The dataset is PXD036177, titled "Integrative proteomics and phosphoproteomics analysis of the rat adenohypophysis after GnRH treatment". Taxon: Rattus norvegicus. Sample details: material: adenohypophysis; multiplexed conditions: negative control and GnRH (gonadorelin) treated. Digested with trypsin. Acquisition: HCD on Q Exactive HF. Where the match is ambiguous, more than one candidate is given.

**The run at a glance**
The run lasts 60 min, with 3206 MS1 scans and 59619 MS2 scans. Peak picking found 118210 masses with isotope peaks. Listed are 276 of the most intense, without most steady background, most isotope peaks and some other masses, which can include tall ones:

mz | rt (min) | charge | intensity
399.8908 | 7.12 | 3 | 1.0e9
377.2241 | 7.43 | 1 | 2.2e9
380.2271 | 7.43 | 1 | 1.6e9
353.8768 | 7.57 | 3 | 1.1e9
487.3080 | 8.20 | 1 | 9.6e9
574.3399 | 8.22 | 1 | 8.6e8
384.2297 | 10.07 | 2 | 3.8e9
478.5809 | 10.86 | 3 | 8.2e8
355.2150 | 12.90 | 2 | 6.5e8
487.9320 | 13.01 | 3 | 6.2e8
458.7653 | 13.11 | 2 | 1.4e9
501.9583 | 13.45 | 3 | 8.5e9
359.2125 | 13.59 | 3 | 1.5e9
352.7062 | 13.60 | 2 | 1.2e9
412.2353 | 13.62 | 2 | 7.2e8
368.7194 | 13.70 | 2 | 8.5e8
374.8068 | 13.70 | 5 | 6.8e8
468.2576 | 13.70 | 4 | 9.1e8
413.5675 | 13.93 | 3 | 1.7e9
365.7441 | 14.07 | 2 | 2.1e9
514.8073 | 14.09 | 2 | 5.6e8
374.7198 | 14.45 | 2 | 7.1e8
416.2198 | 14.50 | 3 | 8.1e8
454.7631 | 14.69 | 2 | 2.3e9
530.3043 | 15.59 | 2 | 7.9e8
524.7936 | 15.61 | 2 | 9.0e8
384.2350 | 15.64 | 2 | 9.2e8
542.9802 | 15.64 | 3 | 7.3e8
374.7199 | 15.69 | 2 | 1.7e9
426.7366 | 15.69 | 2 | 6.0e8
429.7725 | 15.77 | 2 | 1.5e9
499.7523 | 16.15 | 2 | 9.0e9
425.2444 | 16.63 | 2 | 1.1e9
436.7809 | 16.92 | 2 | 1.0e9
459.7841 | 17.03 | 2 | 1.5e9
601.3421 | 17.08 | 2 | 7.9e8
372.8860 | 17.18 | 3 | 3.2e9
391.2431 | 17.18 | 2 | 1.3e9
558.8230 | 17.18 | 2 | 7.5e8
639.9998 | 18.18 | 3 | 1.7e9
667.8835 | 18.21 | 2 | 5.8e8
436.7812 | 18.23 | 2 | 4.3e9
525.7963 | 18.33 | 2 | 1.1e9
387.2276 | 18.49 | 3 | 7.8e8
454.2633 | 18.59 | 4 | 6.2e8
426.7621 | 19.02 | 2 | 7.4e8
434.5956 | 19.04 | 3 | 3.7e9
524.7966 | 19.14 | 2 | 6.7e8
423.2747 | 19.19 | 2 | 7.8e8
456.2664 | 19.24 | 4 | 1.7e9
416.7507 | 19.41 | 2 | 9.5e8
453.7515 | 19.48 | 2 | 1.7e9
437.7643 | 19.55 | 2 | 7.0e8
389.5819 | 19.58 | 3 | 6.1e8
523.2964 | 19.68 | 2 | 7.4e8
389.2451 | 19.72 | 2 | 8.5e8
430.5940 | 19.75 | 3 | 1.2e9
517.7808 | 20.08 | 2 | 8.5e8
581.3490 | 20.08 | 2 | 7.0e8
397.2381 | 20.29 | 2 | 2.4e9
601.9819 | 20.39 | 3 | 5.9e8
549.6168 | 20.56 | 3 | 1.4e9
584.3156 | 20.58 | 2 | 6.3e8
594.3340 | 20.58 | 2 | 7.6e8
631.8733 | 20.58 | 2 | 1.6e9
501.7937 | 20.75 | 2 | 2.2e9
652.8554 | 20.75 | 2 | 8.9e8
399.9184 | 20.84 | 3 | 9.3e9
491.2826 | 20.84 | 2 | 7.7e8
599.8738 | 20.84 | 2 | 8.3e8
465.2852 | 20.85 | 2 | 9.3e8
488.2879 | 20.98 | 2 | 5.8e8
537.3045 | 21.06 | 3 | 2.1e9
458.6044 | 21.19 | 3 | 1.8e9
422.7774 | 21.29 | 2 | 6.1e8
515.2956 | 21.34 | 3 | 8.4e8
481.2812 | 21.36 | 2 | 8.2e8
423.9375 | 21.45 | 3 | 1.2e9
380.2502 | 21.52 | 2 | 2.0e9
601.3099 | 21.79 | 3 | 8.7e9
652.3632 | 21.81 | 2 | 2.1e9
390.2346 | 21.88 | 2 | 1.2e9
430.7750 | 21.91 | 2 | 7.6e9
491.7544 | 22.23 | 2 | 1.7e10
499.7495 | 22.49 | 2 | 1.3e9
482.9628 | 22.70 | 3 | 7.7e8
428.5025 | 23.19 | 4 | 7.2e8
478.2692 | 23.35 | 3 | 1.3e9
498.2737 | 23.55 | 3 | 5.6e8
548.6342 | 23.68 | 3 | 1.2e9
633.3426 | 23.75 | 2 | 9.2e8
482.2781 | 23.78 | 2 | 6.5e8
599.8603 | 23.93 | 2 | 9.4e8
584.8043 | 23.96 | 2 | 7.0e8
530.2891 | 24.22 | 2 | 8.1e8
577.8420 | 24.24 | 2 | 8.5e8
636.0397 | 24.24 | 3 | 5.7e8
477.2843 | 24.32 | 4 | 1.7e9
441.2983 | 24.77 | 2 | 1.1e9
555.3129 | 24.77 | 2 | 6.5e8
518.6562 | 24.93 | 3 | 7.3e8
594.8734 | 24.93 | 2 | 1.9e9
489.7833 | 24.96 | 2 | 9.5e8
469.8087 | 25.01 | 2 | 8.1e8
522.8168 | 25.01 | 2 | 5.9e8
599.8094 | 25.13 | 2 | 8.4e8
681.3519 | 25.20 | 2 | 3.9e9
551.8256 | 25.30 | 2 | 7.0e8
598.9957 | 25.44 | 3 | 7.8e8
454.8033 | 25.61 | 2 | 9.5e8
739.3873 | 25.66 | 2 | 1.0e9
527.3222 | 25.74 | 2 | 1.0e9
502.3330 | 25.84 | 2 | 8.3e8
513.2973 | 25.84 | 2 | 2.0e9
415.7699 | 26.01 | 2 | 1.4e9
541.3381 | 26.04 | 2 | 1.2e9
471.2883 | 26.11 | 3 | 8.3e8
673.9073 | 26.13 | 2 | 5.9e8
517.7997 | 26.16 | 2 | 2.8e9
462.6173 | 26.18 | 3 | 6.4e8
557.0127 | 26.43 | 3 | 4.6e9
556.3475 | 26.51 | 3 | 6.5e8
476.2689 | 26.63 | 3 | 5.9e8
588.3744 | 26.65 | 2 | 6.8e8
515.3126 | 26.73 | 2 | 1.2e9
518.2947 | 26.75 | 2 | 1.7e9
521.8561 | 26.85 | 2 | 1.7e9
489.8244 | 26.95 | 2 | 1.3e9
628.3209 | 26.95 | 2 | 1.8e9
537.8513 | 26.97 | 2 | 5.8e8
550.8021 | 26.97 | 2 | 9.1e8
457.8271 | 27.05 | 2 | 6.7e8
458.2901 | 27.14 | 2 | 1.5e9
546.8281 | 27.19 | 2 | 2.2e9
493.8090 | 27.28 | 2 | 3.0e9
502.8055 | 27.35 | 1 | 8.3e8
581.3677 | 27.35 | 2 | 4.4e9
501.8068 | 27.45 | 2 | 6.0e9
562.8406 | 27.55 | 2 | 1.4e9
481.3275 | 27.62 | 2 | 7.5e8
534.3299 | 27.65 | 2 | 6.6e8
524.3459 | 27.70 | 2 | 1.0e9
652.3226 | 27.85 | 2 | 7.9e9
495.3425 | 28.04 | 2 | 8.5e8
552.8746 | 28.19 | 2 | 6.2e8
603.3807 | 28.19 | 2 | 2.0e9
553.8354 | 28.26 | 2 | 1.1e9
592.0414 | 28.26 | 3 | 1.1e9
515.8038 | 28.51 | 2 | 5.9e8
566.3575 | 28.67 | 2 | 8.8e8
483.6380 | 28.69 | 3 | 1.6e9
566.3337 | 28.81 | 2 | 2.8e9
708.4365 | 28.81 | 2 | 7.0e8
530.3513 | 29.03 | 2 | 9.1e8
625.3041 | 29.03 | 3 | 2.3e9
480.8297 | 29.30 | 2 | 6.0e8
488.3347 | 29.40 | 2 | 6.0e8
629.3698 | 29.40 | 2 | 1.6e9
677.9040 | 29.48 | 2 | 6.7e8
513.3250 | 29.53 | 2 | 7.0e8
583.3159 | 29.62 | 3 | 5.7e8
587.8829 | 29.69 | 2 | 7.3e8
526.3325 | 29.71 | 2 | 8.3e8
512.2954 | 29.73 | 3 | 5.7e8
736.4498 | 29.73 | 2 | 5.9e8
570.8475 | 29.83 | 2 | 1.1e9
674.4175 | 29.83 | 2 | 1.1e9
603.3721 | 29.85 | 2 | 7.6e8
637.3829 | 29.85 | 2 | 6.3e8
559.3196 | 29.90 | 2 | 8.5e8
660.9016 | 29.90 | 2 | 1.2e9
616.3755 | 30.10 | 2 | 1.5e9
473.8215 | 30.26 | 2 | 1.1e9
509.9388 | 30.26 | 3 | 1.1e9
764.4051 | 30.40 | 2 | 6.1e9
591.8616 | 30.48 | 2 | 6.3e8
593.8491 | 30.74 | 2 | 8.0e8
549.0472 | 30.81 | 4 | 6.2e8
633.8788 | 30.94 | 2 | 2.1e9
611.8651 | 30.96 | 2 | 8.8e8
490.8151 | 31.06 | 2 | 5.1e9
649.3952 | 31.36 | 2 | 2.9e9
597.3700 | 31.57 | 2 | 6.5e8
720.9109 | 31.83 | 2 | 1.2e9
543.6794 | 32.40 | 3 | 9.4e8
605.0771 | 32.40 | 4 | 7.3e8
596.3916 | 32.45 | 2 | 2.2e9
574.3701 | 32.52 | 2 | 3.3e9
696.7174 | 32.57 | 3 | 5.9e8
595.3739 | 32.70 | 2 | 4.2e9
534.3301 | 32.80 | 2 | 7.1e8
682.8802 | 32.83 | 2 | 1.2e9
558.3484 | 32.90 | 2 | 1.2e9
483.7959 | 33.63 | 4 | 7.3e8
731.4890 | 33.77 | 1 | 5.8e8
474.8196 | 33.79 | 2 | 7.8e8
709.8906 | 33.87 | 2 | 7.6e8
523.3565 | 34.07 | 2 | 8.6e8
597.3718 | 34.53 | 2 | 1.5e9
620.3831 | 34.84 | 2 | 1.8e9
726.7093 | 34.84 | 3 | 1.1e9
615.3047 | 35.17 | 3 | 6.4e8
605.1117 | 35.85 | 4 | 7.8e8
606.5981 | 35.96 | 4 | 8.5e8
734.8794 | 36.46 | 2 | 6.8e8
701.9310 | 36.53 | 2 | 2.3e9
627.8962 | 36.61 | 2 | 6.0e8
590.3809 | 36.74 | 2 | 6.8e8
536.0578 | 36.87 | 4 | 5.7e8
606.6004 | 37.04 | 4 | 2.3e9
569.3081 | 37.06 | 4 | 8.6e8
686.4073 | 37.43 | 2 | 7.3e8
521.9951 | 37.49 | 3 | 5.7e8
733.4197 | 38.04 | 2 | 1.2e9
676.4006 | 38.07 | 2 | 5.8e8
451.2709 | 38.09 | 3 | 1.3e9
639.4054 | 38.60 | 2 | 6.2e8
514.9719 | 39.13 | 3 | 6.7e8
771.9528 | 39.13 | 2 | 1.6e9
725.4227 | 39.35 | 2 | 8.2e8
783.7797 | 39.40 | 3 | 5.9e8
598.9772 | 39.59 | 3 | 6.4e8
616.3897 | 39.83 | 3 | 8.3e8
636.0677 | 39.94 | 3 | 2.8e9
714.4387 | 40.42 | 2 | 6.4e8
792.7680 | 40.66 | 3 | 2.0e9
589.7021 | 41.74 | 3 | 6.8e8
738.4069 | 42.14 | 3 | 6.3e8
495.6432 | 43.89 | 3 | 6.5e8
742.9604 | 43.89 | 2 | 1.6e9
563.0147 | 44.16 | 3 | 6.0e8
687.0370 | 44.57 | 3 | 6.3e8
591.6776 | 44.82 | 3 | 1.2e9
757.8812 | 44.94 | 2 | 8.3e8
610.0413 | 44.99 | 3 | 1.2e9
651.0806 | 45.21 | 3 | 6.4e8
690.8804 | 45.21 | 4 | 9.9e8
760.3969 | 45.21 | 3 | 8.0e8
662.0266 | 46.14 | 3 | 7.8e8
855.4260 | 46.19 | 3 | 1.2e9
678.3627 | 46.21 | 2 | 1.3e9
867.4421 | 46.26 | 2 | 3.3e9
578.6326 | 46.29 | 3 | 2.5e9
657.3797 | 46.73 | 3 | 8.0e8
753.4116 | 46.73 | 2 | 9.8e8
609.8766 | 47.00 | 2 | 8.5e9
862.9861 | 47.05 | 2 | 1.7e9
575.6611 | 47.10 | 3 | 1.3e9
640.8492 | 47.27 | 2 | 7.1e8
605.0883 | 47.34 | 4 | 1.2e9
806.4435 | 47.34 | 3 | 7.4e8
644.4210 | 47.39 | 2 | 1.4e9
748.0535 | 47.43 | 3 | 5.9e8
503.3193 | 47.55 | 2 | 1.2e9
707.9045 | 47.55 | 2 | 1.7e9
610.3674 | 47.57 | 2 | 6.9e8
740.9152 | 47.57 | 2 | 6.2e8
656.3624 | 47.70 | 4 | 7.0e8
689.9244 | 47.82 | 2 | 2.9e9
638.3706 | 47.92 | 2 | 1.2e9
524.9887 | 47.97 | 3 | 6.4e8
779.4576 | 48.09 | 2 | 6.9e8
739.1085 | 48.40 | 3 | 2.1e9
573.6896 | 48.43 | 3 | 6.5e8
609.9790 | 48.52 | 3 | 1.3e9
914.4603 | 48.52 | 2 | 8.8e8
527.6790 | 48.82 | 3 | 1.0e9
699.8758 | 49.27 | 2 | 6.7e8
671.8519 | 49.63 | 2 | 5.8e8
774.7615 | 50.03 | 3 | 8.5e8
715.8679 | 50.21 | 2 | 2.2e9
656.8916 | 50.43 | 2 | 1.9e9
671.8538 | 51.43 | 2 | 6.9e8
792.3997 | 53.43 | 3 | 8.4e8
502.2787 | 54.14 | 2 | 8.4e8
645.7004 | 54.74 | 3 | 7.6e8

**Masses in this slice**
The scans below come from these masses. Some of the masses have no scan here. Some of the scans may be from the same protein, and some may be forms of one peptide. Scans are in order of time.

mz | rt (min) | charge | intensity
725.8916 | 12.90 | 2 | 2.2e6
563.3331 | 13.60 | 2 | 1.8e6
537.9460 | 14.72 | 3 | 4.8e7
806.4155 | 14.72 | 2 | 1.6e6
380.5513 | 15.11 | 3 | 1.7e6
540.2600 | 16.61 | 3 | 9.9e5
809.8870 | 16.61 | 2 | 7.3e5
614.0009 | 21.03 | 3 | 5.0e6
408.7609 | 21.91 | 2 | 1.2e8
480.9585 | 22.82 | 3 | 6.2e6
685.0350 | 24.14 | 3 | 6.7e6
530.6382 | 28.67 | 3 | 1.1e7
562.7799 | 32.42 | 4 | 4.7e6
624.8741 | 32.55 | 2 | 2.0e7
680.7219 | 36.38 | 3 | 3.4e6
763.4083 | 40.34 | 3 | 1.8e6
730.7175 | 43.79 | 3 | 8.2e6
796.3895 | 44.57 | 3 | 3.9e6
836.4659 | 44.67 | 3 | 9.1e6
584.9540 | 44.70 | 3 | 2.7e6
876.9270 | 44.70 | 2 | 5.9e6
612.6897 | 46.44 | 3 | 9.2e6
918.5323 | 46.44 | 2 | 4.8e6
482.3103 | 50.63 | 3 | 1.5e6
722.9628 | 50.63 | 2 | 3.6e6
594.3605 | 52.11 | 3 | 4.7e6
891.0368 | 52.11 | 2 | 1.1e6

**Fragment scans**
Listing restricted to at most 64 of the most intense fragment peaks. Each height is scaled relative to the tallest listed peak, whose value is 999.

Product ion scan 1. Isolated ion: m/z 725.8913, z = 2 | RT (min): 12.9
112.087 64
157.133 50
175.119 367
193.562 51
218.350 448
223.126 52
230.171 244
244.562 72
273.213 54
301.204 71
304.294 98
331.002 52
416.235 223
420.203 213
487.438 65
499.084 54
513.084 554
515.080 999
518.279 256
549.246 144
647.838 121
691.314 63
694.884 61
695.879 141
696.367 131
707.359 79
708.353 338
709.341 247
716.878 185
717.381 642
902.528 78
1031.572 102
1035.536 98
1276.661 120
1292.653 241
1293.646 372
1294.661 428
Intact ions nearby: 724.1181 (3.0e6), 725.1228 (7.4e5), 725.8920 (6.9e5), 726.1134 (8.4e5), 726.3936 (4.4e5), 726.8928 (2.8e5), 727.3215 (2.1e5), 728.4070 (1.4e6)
Ranked matches:
  (tmt)-ADK(tmt)EEMNR | 95%
From: V-type proton ATPase subunit C 1 (Atp6v1c1, Q5FVI6)
Peak labels: precursor-NH3²⁺ = 717.381, y1 = 175.119, y6²⁺ = 518.279, cleaved tag = 230.171, b2 = 416.235, y3 = 420.203, precursor-H2O²⁺ = 716.878, y4 = 549.246, b7 = 1276.661, b5 = 1031.572, y6 = 1035.536, b4 = 902.528, b1 = 301.204, imm(R-NH3) = 112.087, a1 = 273.213

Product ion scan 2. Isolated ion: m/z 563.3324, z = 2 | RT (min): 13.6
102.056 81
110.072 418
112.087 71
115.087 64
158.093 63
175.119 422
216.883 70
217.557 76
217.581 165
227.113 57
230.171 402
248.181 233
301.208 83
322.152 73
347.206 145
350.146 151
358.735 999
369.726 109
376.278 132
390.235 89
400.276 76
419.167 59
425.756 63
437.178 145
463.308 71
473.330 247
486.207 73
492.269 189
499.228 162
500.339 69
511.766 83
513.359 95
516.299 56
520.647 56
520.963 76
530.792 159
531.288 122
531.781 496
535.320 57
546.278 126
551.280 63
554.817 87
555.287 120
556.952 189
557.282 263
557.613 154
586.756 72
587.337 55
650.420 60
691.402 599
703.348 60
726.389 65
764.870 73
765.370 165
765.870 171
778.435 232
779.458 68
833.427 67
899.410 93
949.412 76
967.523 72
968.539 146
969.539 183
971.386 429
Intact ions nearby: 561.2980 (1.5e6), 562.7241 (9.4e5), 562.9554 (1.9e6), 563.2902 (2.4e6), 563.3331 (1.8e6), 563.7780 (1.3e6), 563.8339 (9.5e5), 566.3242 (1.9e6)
Ranked matches:
  (tmt)-AVLHEATR | 85%
  another sequence or form | 15%
From: Sterile alpha motif domain containing 9 (Samd9, A0A0G2JVW6)
Peak labels: y1 = 175.119, imm(H) = 110.072, cleaved tag = 230.171, y3 = 347.206, b3 = 513.359, b5²⁺ = 390.235, precursor-NH3²⁺ = 554.817, b1 = 301.208, imm(E) = 102.056, b2 = 400.276, imm(R-NH3) = 112.087, b5 = 779.458, y6 = 726.389, y1-NH3 = 158.093, b6²⁺ = 425.756, b4 = 650.420

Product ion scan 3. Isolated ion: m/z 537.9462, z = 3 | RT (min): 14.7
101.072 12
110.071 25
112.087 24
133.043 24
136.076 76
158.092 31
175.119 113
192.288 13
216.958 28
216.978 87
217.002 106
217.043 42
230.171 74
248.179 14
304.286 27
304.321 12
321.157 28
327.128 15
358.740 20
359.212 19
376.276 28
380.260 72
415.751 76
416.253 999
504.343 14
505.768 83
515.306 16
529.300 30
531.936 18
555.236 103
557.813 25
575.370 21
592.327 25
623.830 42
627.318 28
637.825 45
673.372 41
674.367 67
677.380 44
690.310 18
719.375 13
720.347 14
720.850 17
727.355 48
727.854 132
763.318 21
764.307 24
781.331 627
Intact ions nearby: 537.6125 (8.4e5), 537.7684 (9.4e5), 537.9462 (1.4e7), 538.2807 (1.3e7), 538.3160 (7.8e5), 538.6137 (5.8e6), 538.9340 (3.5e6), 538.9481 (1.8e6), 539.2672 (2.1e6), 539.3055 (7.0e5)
Ranked matches:
  (tmt)-EK(tmt)DPEGC(cam)YR | 99%
From: Cytochrome c oxidase assembly factor 7 (Coa7, A6JYU7)
Peak labels: b3²⁺ = 416.253, y6 = 781.331, y1 = 175.119, y4 = 555.236, imm(Y) = 136.076, cleaved tag = 230.171, b7²⁺ = 637.825, y1-NH3 = 158.092, b5²⁺ = 529.300, y8²⁺ = 627.318, y2-NH3 = 321.157, b6²⁺ = 557.813, y6-NH3 = 764.307, imm(C(cam)) = 133.043, imm(R-NH3) = 112.087, y6-H2O = 763.318, b2²⁺ = 358.740, b1 = 359.212

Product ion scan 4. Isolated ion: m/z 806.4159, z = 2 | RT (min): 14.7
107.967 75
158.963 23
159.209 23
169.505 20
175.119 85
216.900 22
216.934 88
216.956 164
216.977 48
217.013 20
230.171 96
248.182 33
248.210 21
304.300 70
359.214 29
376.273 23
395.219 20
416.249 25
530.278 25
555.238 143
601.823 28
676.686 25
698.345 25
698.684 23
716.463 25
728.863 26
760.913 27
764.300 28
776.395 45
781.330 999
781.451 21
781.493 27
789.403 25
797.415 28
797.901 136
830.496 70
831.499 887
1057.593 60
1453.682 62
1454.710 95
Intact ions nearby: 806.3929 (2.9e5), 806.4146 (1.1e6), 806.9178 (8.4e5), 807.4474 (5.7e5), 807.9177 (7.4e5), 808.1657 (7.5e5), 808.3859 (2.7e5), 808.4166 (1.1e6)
The same neutral mass as scan 3, in a different charge state and at about the same time. Shared peaks include that scan's b1, y1, y4 and y6.
Ranked matches:
  (tmt)-EK(tmt)DPEGC(cam)YR | 95%
From: Cytochrome c oxidase assembly factor 7 (Coa7, A6JYU7)
Peak labels: y6 = 781.330, b3 = 831.499, y4 = 555.238, precursor-NH3²⁺ = 797.901, cleaved tag = 230.171, y1 = 175.119, b5 = 1057.593, b1 = 359.214, y6-NH3 = 764.300, precursor-H2O²⁺ = 797.415, b2 = 716.463

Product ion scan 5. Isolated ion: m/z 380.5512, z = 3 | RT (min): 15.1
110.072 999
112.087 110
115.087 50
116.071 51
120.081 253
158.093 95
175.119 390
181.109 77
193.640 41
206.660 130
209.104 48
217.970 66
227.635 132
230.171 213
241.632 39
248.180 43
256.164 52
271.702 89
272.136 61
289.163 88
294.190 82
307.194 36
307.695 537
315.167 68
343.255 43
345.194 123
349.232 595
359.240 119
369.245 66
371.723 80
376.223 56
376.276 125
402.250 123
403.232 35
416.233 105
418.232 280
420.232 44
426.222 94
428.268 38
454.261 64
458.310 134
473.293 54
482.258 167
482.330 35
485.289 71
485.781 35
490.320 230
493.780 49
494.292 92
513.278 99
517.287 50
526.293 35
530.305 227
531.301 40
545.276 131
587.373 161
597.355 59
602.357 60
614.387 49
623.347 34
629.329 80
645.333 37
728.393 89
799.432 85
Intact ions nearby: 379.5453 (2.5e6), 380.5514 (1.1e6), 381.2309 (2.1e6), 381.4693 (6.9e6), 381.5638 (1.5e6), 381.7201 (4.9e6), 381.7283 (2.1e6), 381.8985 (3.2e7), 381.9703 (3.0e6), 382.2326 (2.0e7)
Ranked matches:
  (tmt)-ADEHVALR | 95%
From: TIR domain-containing adapter molecule 1 (Ticam1, A0ABK0LPU7)
Peak labels: imm(H) = 110.072, y1 = 175.119, cleaved tag = 230.171, y4 = 458.310, b3 = 545.276, y3 = 359.240, imm(R-NH3) = 112.087, b2 = 416.233, y1-NH3 = 158.093, a3 = 517.287
Another precursor seems to contribute: (tmt)-DHFVAHPNK(tmt) (4+, m/z 381.47): y1 = 376.276, b2 = 482.258, y2 = 490.320, y3 = 587.373, b3 = 629.329, b4 = 728.393, b5 = 799.432

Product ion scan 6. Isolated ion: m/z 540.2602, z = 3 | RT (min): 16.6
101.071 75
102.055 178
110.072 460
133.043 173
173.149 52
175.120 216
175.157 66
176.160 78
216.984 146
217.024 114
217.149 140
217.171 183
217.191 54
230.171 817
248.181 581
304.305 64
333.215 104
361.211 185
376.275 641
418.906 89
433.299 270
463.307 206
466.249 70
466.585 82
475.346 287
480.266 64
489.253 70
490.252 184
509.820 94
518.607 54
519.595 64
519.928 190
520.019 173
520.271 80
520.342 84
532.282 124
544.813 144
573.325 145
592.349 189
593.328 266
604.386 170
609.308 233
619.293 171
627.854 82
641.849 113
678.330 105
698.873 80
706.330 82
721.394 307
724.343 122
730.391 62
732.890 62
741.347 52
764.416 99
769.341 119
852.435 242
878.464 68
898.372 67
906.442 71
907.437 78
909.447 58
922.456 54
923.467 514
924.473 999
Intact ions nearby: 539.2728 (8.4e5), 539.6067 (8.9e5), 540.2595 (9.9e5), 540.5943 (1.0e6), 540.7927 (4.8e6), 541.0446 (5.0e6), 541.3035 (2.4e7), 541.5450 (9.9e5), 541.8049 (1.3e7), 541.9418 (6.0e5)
Ranked matches:
  (tmt)-SYEC(cam)EQC(cam)GK(tmt) | 99%
From: a variant or close relative of Zinc finger protein 30 homolog (rCG_54648, A6J9T2)
Peak labels: cleaved tag = 230.171, y1 = 376.275, y4 = 721.394, y2 = 433.299, y3 = 593.328, b3 = 609.308, imm(E) = 102.055, imm(C(cam)) = 133.043, y2²⁺ = 217.149, b4 = 769.341, imm(Q) = 101.071, b5 = 898.372, b2 = 480.266, a4 = 741.347

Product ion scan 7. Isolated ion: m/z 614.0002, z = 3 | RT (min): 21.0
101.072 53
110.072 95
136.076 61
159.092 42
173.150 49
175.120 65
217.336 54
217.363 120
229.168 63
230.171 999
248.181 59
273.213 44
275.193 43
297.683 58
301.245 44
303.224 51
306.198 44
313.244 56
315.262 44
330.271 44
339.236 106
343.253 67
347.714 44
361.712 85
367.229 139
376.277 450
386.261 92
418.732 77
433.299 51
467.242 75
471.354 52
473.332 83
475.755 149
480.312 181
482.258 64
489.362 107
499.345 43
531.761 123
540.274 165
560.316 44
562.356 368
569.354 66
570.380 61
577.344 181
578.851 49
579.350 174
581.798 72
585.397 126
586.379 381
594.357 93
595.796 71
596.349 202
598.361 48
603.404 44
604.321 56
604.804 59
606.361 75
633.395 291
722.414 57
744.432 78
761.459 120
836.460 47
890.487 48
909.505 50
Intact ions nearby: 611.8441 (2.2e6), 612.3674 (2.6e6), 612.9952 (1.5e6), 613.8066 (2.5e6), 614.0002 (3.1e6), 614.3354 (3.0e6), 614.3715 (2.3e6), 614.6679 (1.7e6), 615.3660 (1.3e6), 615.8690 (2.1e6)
Ranked matches:
  (tmt)-IHNQNNEQAWK(tmt) | 99%
From: Holocytochrome c-type synthase (Hccs, D3ZL85)
Peak labels: cleaved tag = 230.171, y1 = 376.277, y2 = 562.356, y3 = 633.395, b2 = 480.312, b7²⁺ = 540.274, b6²⁺ = 475.755, b7-NH3²⁺ = 531.761, y4 = 761.459, imm(H) = 110.072, b3 = 594.357, b4²⁺ = 361.712, y4-NH3 = 744.432, b5²⁺ = 418.732, b6-NH3²⁺ = 467.242, b8-NH3²⁺ = 595.796, b1 = 343.253, b3²⁺ = 297.683, b4 = 722.414, imm(Q) = 101.072, y5 = 890.487, b5 = 836.460, a1 = 315.262, imm(W) = 159.092

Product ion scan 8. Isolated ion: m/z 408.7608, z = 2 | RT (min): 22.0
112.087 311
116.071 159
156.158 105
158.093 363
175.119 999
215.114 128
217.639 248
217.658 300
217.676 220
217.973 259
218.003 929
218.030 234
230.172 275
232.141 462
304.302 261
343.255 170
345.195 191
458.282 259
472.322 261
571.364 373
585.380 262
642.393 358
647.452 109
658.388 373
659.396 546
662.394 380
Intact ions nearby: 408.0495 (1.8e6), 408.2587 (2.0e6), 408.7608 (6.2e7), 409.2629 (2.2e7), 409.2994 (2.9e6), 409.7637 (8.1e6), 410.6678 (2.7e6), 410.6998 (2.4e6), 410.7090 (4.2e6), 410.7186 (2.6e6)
Ranked matches: no confident match

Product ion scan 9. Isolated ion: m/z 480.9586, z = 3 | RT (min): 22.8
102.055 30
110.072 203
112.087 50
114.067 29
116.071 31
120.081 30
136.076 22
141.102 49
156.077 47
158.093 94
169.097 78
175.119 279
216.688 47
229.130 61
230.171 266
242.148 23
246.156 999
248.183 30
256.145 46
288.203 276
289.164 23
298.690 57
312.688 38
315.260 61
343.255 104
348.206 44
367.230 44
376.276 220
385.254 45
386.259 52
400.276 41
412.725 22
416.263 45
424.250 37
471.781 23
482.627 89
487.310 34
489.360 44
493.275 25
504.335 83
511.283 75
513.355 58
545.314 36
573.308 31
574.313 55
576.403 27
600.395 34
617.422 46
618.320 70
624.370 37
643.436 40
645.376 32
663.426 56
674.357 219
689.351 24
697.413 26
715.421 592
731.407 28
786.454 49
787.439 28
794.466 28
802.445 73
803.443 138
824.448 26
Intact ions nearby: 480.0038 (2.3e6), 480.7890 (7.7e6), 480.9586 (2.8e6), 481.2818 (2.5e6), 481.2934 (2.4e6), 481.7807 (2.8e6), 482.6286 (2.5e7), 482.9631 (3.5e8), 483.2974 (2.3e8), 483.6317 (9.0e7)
Ranked matches:
  (tmt)-GHSIAELQK(tmt) | 99%
From: Distal membrane-arm assembly complex protein 2 (Dmac2, Q5I0I4)
Peak labels: cleaved tag = 230.171, y1 = 376.276, imm(H) = 110.072, y2 = 504.335, b3 = 511.283, y3 = 617.422, b3²⁺ = 256.145, b5²⁺ = 348.206, b4²⁺ = 312.688, b2 = 424.250, b4 = 624.370, y2-NH3 = 487.310, y3-NH3 = 600.395, imm(E) = 102.055, b6 = 824.448, b3-H2O = 493.275, b6²⁺ = 412.725

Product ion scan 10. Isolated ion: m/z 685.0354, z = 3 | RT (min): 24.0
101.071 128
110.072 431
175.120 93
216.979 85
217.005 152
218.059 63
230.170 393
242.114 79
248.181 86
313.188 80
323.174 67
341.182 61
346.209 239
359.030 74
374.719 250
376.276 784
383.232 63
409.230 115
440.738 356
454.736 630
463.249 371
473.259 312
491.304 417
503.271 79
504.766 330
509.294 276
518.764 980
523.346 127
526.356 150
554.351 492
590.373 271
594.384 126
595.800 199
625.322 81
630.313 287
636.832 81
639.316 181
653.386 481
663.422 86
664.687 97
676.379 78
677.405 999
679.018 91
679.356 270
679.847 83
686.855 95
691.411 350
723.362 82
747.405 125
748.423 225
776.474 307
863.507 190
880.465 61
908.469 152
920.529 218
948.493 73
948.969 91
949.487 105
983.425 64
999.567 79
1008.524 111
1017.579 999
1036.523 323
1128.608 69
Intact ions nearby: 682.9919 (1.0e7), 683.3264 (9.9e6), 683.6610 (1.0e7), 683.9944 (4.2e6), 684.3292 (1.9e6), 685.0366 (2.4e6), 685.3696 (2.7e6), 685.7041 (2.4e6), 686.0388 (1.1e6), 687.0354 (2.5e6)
Ranked matches:
  (tmt)-GPGLHGC(cam)QPGSVSVDK(tmt) | 99%
From: E3 ubiquitin-protein ligase TRIM56 (Trim56, A6J044)
Peak labels: y4 = 677.405, y8 = 1017.579, b8²⁺ = 518.764, y1 = 376.276, b7²⁺ = 454.736, b4 = 554.351, imm(H) = 110.072, y2 = 491.304, cleaved tag = 230.170, b5 = 691.411, b8 = 1036.523, y5 = 776.474, b11-H2O²⁺ = 630.313, y8²⁺ = 509.294, y3 = 590.373, precursor-NH3³⁺ = 679.356, b6²⁺ = 374.719, b5²⁺ = 346.209, y7 = 920.529, b10²⁺ = 595.800, y6 = 863.507, b11²⁺ = 639.316, b7 = 908.469, a4 = 526.356, imm(Q) = 101.071, a8 = 1008.524, b12-H2O²⁺ = 679.847, b13-H2O²⁺ = 723.362, y8-H2O = 999.567, internal PGS = 242.114, y9-NH3 = 1128.608, internal GC(cam) = 218.059, internal PGSV = 341.182, a7 = 880.465

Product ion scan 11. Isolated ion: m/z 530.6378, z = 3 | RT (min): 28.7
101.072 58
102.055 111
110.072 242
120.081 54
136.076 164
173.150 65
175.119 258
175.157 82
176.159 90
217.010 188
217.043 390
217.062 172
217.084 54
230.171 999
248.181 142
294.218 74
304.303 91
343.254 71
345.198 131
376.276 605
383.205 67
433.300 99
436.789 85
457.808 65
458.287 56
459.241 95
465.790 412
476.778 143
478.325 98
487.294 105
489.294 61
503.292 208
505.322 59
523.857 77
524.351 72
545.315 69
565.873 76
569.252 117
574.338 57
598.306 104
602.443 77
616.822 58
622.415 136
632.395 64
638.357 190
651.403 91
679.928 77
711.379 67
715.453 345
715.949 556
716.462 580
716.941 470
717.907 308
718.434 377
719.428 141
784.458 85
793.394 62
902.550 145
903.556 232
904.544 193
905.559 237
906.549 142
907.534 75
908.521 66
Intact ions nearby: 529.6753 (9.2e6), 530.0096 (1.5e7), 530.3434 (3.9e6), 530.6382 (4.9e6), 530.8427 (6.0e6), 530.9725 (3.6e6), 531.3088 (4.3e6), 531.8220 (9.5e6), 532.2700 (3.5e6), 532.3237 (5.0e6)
Ranked matches: not identified

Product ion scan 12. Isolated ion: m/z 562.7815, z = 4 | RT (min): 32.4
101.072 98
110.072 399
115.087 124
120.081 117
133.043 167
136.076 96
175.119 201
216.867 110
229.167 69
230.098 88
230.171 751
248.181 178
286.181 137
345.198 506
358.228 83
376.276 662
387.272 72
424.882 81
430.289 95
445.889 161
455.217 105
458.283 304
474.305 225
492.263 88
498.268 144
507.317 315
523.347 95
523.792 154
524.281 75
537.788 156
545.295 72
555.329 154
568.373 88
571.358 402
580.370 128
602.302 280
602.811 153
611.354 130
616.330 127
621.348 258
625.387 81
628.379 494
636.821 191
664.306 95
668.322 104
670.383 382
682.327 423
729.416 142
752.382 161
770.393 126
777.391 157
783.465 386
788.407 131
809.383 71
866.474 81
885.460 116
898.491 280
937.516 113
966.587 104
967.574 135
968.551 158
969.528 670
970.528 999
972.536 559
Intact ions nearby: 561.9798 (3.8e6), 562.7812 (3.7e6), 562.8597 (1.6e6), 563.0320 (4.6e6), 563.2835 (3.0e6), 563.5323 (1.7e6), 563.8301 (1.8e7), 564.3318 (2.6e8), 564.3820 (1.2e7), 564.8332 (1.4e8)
Ranked matches:
  (tmt)-WEALHAHEC(cam)PC(cam)GPSLVR | 99%
From: Holocytochrome c-type synthase (Hccs, D3ZL85)
Peak labels: cleaved tag = 230.171, y6 = 628.379, b9²⁺ = 682.327, y5 = 571.358, imm(H) = 110.072, b8²⁺ = 602.302, y4 = 474.305, y1 = 175.119, imm(C(cam)) = 133.043, b7²⁺ = 537.788, b4 = 729.416, y5²⁺ = 286.181, y7 = 788.407, y6-NH3 = 611.354, b3 = 616.330, y7-H2O = 770.393, y8 = 885.460, b6 = 937.516, b9³⁺ = 455.217, b5 = 866.474, b2 = 545.295, y3 = 387.272

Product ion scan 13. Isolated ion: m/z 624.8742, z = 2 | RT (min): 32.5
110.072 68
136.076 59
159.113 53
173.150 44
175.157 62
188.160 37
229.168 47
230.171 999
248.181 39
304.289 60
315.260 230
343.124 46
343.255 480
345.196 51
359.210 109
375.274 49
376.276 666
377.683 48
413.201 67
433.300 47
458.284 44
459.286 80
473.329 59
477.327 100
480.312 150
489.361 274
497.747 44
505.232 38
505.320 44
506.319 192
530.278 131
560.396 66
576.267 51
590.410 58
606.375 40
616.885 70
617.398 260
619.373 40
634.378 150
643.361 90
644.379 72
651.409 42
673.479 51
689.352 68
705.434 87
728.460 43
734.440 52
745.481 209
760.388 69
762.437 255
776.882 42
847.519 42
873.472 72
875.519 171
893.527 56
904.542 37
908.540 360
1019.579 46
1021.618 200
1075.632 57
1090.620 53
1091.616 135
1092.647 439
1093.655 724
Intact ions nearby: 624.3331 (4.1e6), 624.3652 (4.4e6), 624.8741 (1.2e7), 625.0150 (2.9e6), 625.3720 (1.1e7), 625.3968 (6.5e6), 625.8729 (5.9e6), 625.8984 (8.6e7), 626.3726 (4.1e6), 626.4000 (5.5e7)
Ranked matches:
  (tmt)-DC(cam)ALAIK(tmt) | 80%
  another sequence or form | 20%
From: BMP-binding endothelial regulator protein (Bmper, A6JYA2), if the peptide is right
Peak labels: cleaved tag = 230.171, y1 = 376.276, y2 = 489.361, b6 = 873.472, b5 = 760.388, b4 = 689.352, y3 = 560.396, y4 = 673.479, b3 = 576.267, b1 = 345.196, b2 = 505.232, y6 = 904.542

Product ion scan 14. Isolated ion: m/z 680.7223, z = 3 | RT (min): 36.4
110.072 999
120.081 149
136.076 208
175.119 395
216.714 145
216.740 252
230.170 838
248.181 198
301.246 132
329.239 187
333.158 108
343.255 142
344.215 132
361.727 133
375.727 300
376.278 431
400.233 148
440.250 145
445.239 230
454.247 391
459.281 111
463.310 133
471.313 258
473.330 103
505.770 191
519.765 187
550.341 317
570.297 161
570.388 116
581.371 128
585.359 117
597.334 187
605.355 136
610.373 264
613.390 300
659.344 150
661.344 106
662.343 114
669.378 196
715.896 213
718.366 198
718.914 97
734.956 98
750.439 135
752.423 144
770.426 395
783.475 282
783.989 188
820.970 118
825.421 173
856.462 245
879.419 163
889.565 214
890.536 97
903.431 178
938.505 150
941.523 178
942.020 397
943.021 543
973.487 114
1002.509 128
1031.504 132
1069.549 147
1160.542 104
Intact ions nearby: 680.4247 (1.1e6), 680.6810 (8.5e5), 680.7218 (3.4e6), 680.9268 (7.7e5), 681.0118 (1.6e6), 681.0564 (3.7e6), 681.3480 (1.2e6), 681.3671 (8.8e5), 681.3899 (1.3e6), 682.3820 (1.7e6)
Ranked matches:
  (tmt)-VFQ(deam)GC(cam)GPPK(tmt)PLPAGR | 50%
  another sequence or form | 50%
From: Glypican 4 (Gpc4, Q642B0), if the peptide is right
Peak labels: cleaved tag = 230.170, y1 = 175.119, y6 = 610.373, y14²⁺ = 856.462, b9²⁺ = 715.896, b1 = 329.239, b6 = 879.419, imm(F) = 120.081, y4 = 400.233, b3 = 605.355, a1 = 301.246, y9²⁺ = 581.371, b11²⁺ = 820.970

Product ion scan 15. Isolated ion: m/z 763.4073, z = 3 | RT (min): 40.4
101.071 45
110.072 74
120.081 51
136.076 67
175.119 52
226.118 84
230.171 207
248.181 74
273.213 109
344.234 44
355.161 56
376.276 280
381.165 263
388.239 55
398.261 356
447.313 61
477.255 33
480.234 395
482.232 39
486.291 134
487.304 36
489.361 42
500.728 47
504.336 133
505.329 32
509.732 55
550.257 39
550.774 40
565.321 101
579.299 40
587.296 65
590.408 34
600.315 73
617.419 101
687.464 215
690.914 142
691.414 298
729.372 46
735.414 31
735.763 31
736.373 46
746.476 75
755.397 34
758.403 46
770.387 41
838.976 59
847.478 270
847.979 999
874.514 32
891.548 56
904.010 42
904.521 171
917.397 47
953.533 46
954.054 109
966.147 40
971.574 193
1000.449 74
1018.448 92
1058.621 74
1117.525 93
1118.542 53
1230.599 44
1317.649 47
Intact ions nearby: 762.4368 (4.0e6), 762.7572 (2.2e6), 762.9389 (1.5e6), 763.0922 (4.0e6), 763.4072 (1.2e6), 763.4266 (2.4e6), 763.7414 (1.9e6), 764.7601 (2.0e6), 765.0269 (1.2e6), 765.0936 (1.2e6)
Ranked matches: unassigned

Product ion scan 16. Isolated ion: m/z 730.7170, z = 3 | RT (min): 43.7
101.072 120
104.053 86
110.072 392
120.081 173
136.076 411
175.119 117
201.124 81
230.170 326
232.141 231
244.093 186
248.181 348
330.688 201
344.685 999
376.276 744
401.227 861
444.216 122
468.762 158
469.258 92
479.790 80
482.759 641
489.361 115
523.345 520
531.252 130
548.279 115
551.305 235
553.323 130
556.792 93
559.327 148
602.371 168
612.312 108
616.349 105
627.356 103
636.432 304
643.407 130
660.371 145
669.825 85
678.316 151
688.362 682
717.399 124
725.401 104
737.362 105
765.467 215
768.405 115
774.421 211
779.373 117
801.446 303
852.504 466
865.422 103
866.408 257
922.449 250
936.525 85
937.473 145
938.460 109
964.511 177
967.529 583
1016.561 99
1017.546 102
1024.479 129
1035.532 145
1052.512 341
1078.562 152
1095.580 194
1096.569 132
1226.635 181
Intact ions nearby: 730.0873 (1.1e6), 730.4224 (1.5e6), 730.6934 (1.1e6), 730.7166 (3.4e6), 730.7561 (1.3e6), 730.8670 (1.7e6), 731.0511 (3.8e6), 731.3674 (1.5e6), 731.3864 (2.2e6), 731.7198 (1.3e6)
Ranked matches:
  (tmt)-TYGHLYMQN(deam)SELFK(tmt) | 99%
From: Glypican 4 (Gpc4, Q642B0)
Peak labels: b4²⁺ = 344.685, b5²⁺ = 401.227, y1 = 376.276, b4 = 688.362, b6²⁺ = 482.759, y6 = 967.529, y2 = 523.345, y5 = 852.504, imm(Y) = 136.076, imm(H) = 110.072, cleaved tag = 230.170, y3 = 636.432, b5 = 801.446, b3 = 551.305, y4 = 765.467, y7 = 1095.580, internal QN(deam) = 244.093, y8 = 1226.635, b6 = 964.511, imm(F) = 120.081, y7-NH3 = 1078.562, a4 = 660.371, imm(Q) = 101.072, b7²⁺ = 548.279, b8²⁺ = 612.312, imm(M) = 104.053, b9²⁺ = 669.825

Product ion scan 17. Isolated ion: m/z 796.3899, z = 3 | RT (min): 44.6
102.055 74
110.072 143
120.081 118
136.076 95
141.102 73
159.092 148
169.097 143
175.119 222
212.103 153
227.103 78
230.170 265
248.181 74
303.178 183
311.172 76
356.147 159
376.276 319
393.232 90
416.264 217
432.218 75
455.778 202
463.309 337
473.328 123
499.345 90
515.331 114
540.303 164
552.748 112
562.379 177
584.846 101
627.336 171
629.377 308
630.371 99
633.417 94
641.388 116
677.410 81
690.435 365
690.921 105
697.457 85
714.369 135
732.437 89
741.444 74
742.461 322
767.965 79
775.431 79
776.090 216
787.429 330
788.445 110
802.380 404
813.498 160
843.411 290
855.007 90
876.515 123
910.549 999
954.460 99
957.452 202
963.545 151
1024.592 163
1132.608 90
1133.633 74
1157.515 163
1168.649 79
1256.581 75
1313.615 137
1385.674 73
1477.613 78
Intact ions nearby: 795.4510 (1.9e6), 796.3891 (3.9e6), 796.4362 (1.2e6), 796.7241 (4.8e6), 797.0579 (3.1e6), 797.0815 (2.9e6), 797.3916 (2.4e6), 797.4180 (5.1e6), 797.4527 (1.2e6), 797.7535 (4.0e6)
Ranked matches:
  (tmt)-YFSSENM(ox)DGSNPALNVLQR | 99%
From: E3 ubiquitin-protein ligase TRIP12 (Trip12, F1LP64)
Peak labels: y8 = 910.549, y6 = 742.461, y5 = 629.377, b5 = 843.411, cleaved tag = 230.170, y1 = 175.119, y3 = 416.264, y8²⁺ = 455.778, b6 = 957.452, y2 = 303.178, b3 = 627.336, b2 = 540.303, y9 = 1024.592, y7 = 813.498, internal NP = 212.103, internal PA = 169.097, b4 = 714.369, imm(F) = 120.081, y4 = 515.331, imm(Y) = 136.076, b1 = 393.232, y11 = 1168.649, b11 = 1477.613, imm(E) = 102.055, internal PA-CO = 141.102

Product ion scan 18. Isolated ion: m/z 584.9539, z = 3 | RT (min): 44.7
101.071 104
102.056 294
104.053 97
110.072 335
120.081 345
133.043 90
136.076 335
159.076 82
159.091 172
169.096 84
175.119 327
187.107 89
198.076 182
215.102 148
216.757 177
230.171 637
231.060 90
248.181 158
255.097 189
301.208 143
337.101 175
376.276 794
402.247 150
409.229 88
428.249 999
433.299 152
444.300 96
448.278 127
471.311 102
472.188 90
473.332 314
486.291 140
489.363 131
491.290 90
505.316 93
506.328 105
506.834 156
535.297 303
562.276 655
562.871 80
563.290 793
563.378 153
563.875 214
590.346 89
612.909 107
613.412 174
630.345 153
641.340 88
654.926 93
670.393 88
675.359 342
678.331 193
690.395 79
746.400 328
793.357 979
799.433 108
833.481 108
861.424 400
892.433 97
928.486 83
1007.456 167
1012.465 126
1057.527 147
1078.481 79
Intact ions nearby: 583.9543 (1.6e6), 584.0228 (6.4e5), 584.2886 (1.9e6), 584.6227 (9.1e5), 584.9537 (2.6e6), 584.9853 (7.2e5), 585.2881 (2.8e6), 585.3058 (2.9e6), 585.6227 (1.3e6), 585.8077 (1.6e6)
Ranked matches:
  (tmt)-AFDN(deam)DVDALC(cam)NLR | 98%
From: Propionyl-CoA carboxylase beta chain, mitochondrial (Pccb, P07633)
Peak labels: b5 = 793.357, y4 = 562.276, cleaved tag = 230.171, y7 = 861.424, imm(F) = 120.081, y5 = 675.359, y6 = 746.400, y1 = 175.119, b4 = 678.331, b7 = 1007.456, y3 = 402.247, b1 = 301.208, b2 = 448.278, b6 = 892.433, imm(C(cam)) = 133.043, b8 = 1078.481

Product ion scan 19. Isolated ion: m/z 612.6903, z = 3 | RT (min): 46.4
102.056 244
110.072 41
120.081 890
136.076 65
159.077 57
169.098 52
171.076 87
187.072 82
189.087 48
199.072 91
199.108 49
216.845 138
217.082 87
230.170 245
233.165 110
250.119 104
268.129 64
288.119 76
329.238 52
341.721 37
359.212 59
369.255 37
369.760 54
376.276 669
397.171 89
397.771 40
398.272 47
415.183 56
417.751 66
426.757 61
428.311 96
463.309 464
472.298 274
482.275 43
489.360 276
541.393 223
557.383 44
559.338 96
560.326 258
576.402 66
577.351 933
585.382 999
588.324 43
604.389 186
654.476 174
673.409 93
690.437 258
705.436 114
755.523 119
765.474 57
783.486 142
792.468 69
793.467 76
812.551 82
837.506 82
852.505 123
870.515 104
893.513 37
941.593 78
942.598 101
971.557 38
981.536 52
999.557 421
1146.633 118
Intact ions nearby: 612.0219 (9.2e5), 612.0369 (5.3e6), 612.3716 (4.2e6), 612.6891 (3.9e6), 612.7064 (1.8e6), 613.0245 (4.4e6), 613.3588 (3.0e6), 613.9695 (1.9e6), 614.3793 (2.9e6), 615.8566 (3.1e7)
Ranked matches:
  (tmt)-EIIPTSEFINSK(tmt) | 99%
From: E3 ubiquitin-protein ligase TRIP12 (Trip12, F1LP64)
Peak labels: b3 = 585.382, y3 = 577.351, imm(F) = 120.081, y1 = 376.276, y2 = 463.309, b7 = 999.557, b2 = 472.298, y3-NH3 = 560.326, y4 = 690.437, cleaved tag = 230.170, imm(E) = 102.056, b5 = 783.486, b6-H2O = 852.505, b8 = 1146.633, b6 = 870.515, y3-H2O = 559.338, y4-NH3 = 673.409, internal SE-H2O = 199.072, internal SE = 217.082, internal TS-H2O = 171.076, y5 = 837.506, b1 = 359.212, b5-H2O = 765.474, internal PTSE = 415.183, internal PT = 199.108, internal TS = 189.087, a3 = 557.383, a7 = 971.557
Another precursor seems to contribute: (tmt)-VVLLTGETSTDLK(tmt) (3+, m/z 612.04): b2 = 428.311, y2 = 489.360, b3 = 541.393, y3 = 604.389, b4 = 654.476, y4 = 705.436, b5 = 755.523, y5 = 792.468, b6 = 812.551, y6 = 893.513, b7 = 941.593

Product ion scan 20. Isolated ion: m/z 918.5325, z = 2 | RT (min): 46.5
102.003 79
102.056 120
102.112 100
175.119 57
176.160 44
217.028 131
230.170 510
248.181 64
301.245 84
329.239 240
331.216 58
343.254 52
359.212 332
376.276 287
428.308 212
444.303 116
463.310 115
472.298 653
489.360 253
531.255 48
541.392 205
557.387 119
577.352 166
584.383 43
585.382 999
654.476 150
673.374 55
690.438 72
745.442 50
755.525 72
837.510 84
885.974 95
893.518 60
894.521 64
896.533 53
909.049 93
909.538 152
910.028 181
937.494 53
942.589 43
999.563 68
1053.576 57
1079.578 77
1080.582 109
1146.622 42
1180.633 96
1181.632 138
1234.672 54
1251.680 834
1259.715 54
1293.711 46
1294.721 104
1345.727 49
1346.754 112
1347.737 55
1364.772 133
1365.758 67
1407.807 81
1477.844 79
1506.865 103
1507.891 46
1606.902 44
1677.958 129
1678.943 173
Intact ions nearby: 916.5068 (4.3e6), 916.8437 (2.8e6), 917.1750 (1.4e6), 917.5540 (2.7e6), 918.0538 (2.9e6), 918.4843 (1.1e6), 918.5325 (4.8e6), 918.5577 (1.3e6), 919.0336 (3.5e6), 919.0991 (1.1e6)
Same neutral mass as scan 19, in a different charge state and at about the same time. The peaks in common include scan 19's b3, b7, b8, y1, y2, y3, y4 and y5.
Ranked matches:
  (tmt)-EIIPTSEFINSK(tmt) | 99%
From: E3 ubiquitin-protein ligase TRIP12 (Trip12, F1LP64)
Peak labels: b3 = 585.382, y9 = 1251.680, b2 = 472.298, cleaved tag = 230.170, b1 = 359.212, y1 = 376.276, precursor-NH3²⁺ = 910.028, y3 = 577.352, precursor-H2O²⁺ = 909.538, y10 = 1364.772, imm(E) = 102.056, a3 = 557.387, a2 = 444.303, y2 = 463.310, y10-H2O = 1346.754, y5 = 837.510, y11 = 1477.844, y4 = 690.438, b7 = 999.563, a1 = 331.216, y7 = 1053.576, y10-NH3 = 1347.737, b9 = 1259.715, y9-NH3 = 1234.672, b8 = 1146.622
Another precursor seems to contribute: (tmt)-VVLLTGETSTDLK(tmt) (2+, m/z 917.55): b2 = 428.308, y2 = 489.360, b3 = 541.392, b4 = 654.476, b5 = 755.525, y6 = 893.518, y8 = 1079.578, y9 = 1180.633, y10 = 1293.711

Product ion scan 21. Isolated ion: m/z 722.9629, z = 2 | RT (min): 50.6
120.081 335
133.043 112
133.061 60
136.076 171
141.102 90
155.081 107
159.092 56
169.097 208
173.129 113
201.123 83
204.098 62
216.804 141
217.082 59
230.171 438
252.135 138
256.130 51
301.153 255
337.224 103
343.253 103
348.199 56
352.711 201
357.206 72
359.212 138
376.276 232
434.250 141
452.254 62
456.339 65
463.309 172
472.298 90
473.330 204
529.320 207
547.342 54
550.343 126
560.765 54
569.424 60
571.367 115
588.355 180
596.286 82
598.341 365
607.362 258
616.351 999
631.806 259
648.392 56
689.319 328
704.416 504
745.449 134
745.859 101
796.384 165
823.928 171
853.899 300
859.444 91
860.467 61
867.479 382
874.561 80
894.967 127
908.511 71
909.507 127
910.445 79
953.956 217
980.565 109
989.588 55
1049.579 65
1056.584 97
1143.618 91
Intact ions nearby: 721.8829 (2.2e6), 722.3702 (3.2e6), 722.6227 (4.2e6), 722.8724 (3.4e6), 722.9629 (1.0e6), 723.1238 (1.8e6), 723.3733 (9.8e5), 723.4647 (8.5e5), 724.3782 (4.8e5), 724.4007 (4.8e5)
Ranked matches:
  (tmt)-LIDLLTGNK(tmt) | 90%
From: Sterile alpha motif domain containing 9 (Samd9, A0A0G2JVW6)
Peak labels: cleaved tag = 230.171, y1 = 376.276, b3 = 571.367, b1 = 343.253, y6 = 874.561, b2 = 456.339, y4 = 648.392, y7 = 989.588, y3 = 547.342

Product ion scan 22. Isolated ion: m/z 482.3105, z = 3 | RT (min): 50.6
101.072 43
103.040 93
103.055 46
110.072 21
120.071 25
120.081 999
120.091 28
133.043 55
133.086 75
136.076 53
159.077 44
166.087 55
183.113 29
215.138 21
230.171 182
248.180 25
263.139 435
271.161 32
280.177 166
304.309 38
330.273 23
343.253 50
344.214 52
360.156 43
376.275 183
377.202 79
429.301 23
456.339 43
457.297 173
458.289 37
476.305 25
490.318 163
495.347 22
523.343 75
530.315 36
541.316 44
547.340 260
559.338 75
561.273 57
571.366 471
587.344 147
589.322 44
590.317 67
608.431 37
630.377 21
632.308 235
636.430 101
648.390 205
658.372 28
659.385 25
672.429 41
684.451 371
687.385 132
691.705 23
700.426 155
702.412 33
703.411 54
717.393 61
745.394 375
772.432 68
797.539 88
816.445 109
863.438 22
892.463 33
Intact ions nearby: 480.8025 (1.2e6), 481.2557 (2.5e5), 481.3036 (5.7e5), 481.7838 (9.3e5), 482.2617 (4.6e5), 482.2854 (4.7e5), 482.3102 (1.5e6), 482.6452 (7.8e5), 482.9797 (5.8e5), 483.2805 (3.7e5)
Same neutral mass as scan 21, in a different charge state and at about the same time. Recurring here: scan 21's b1, b2, b3, y1, y3 and y4.
Ranked matches:
  (tmt)-LIDLLTGNK(tmt) | 99%
From: Sterile alpha motif domain containing 9 (Samd9, A0A0G2JVW6)
Peak labels: b3 = 571.366, b4 = 684.451, y3 = 547.340, y4 = 648.390, y1 = 376.275, cleaved tag = 230.171, y2 = 490.318, b5 = 797.539, b1 = 343.253, b2 = 456.339, y3-NH3 = 530.315, precursor-H2O³⁺ = 476.305, y4-H2O = 630.377

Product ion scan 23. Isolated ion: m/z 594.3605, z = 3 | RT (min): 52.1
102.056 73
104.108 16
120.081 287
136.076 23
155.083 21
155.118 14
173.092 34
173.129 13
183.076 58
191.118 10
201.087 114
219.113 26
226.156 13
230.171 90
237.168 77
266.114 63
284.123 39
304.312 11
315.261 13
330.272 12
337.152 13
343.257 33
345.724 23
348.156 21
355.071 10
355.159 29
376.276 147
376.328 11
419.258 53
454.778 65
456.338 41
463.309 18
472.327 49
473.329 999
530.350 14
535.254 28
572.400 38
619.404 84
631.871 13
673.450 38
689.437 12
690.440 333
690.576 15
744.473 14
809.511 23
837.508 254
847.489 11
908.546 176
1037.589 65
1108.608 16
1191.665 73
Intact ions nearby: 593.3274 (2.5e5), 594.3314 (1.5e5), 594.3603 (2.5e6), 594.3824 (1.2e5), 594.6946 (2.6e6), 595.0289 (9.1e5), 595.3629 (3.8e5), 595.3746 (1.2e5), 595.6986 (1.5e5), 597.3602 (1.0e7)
Ranked matches:
  (tmt)-LLYAFAEATVPK(tmt) | 99%
From: Propionyl-CoA carboxylase beta chain, mitochondrial (Pccb, P07633)
Peak labels: y2 = 473.329, b4 = 690.440, imm(F) = 120.081, b5 = 837.508, b6 = 908.546, y1 = 376.276, internal AE = 201.087, cleaved tag = 230.171, b3 = 619.404, y2²⁺ = 237.168, b9-H2O = 1191.665, imm(E) = 102.056, b7 = 1037.589, internal AE-H2O = 183.076, b2 = 456.338, y4 = 673.450, y3 = 572.400, internal AT = 173.092, b1 = 343.257, internal AF = 219.113, imm(Y) = 136.076, a5 = 809.511, internal AT-H2O = 155.083, internal FAE = 348.156, a1 = 315.261, internal AF-CO = 191.118

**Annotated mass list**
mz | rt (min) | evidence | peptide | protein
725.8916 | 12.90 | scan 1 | (tmt)-ADK(tmt)EEMNR | Atp6v1c1
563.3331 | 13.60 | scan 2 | (tmt)-AVLHEATR | Samd9
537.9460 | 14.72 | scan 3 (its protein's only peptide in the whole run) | (tmt)-EK(tmt)DPEGC(cam)YR | Coa7 (rests on one peptide)
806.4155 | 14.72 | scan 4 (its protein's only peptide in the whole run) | (tmt)-EK(tmt)DPEGC(cam)YR | Coa7 (rests on one peptide)
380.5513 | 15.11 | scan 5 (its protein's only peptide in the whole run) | (tmt)-ADEHVALR | Ticam1 (rests on one peptide)
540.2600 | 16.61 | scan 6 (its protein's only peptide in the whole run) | (tmt)-SYEC(cam)EQC(cam)GK(tmt) | a variant or close relative of Zinc finger protein 30 homolog (A6J9T2) (rests on one peptide)
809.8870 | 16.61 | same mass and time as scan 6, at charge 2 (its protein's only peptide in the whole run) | (tmt)-SYEC(cam)EQC(cam)GK(tmt) | a variant or close relative of Zinc finger protein 30 homolog (A6J9T2) (rests on one peptide)
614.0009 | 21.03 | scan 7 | (tmt)-IHNQNNEQAWK(tmt) | Hccs
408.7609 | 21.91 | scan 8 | unassigned | -
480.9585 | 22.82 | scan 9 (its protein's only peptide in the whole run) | (tmt)-GHSIAELQK(tmt) | Dmac2 (rests on one peptide)
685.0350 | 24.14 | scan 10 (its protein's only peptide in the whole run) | (tmt)-GPGLHGC(cam)QPGSVSVDK(tmt) | Trim56 (rests on one peptide)
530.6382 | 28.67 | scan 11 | unassigned | -
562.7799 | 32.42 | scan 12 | (tmt)-WEALHAHEC(cam)PC(cam)GPSLVR | Hccs
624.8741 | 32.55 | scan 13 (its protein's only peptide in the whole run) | (tmt)-DC(cam)ALAIK(tmt) (uncertain) | Bmper, if the peptide is right (rests on one peptide)
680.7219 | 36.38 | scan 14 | (tmt)-VFQ(deam)GC(cam)GPPK(tmt)PLPAGR (only a guess) | Gpc4, if the peptide is right
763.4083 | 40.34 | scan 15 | unassigned | -
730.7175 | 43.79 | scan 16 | (tmt)-TYGHLYMQN(deam)SELFK(tmt) | Gpc4
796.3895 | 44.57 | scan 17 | (tmt)-YFSSENM(ox)DGSNPALNVLQR | Trip12
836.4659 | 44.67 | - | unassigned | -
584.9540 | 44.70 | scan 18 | (tmt)-AFDN(deam)DVDALC(cam)NLR | Pccb
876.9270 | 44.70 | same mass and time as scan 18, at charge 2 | (tmt)-AFDN(deam)DVDALC(cam)NLR | Pccb
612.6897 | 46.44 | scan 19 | (tmt)-EIIPTSEFINSK(tmt) | Trip12
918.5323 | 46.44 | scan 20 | (tmt)-EIIPTSEFINSK(tmt) | Trip12
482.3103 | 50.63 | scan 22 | (tmt)-LIDLLTGNK(tmt) | Samd9
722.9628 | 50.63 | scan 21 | (tmt)-LIDLLTGNK(tmt) | Samd9
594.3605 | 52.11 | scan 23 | (tmt)-LLYAFAEATVPK(tmt) | Pccb
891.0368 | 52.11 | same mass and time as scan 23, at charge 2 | (tmt)-LLYAFAEATVPK(tmt) | Pccb

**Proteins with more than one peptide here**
- Scans 2, 21 and 22: 2 peptides of Sterile alpha motif domain containing 9 (Samd9, A0A0G2JVW6). These scans cover residues 400-408 and 1075-1082 of its 1593 residues.
- Scans 7 and 12: 2 peptides of Holocytochrome c-type synthase (Hccs, D3ZL85). These scans cover residues 159-169 and 174-190 of its 274 residues.
- Scans 17, 19 and 20: 2 peptides of E3 ubiquitin-protein ligase TRIP12 (Trip12, F1LP64). These scans cover residues 1137-1155 and 1529-1540 of its 2025 residues.
- Scans 18 and 23: 2 peptides of Propionyl-CoA carboxylase beta chain, mitochondrial (Pccb, P07633). These scans cover residues 262-274 and 417-428 of its 541 residues.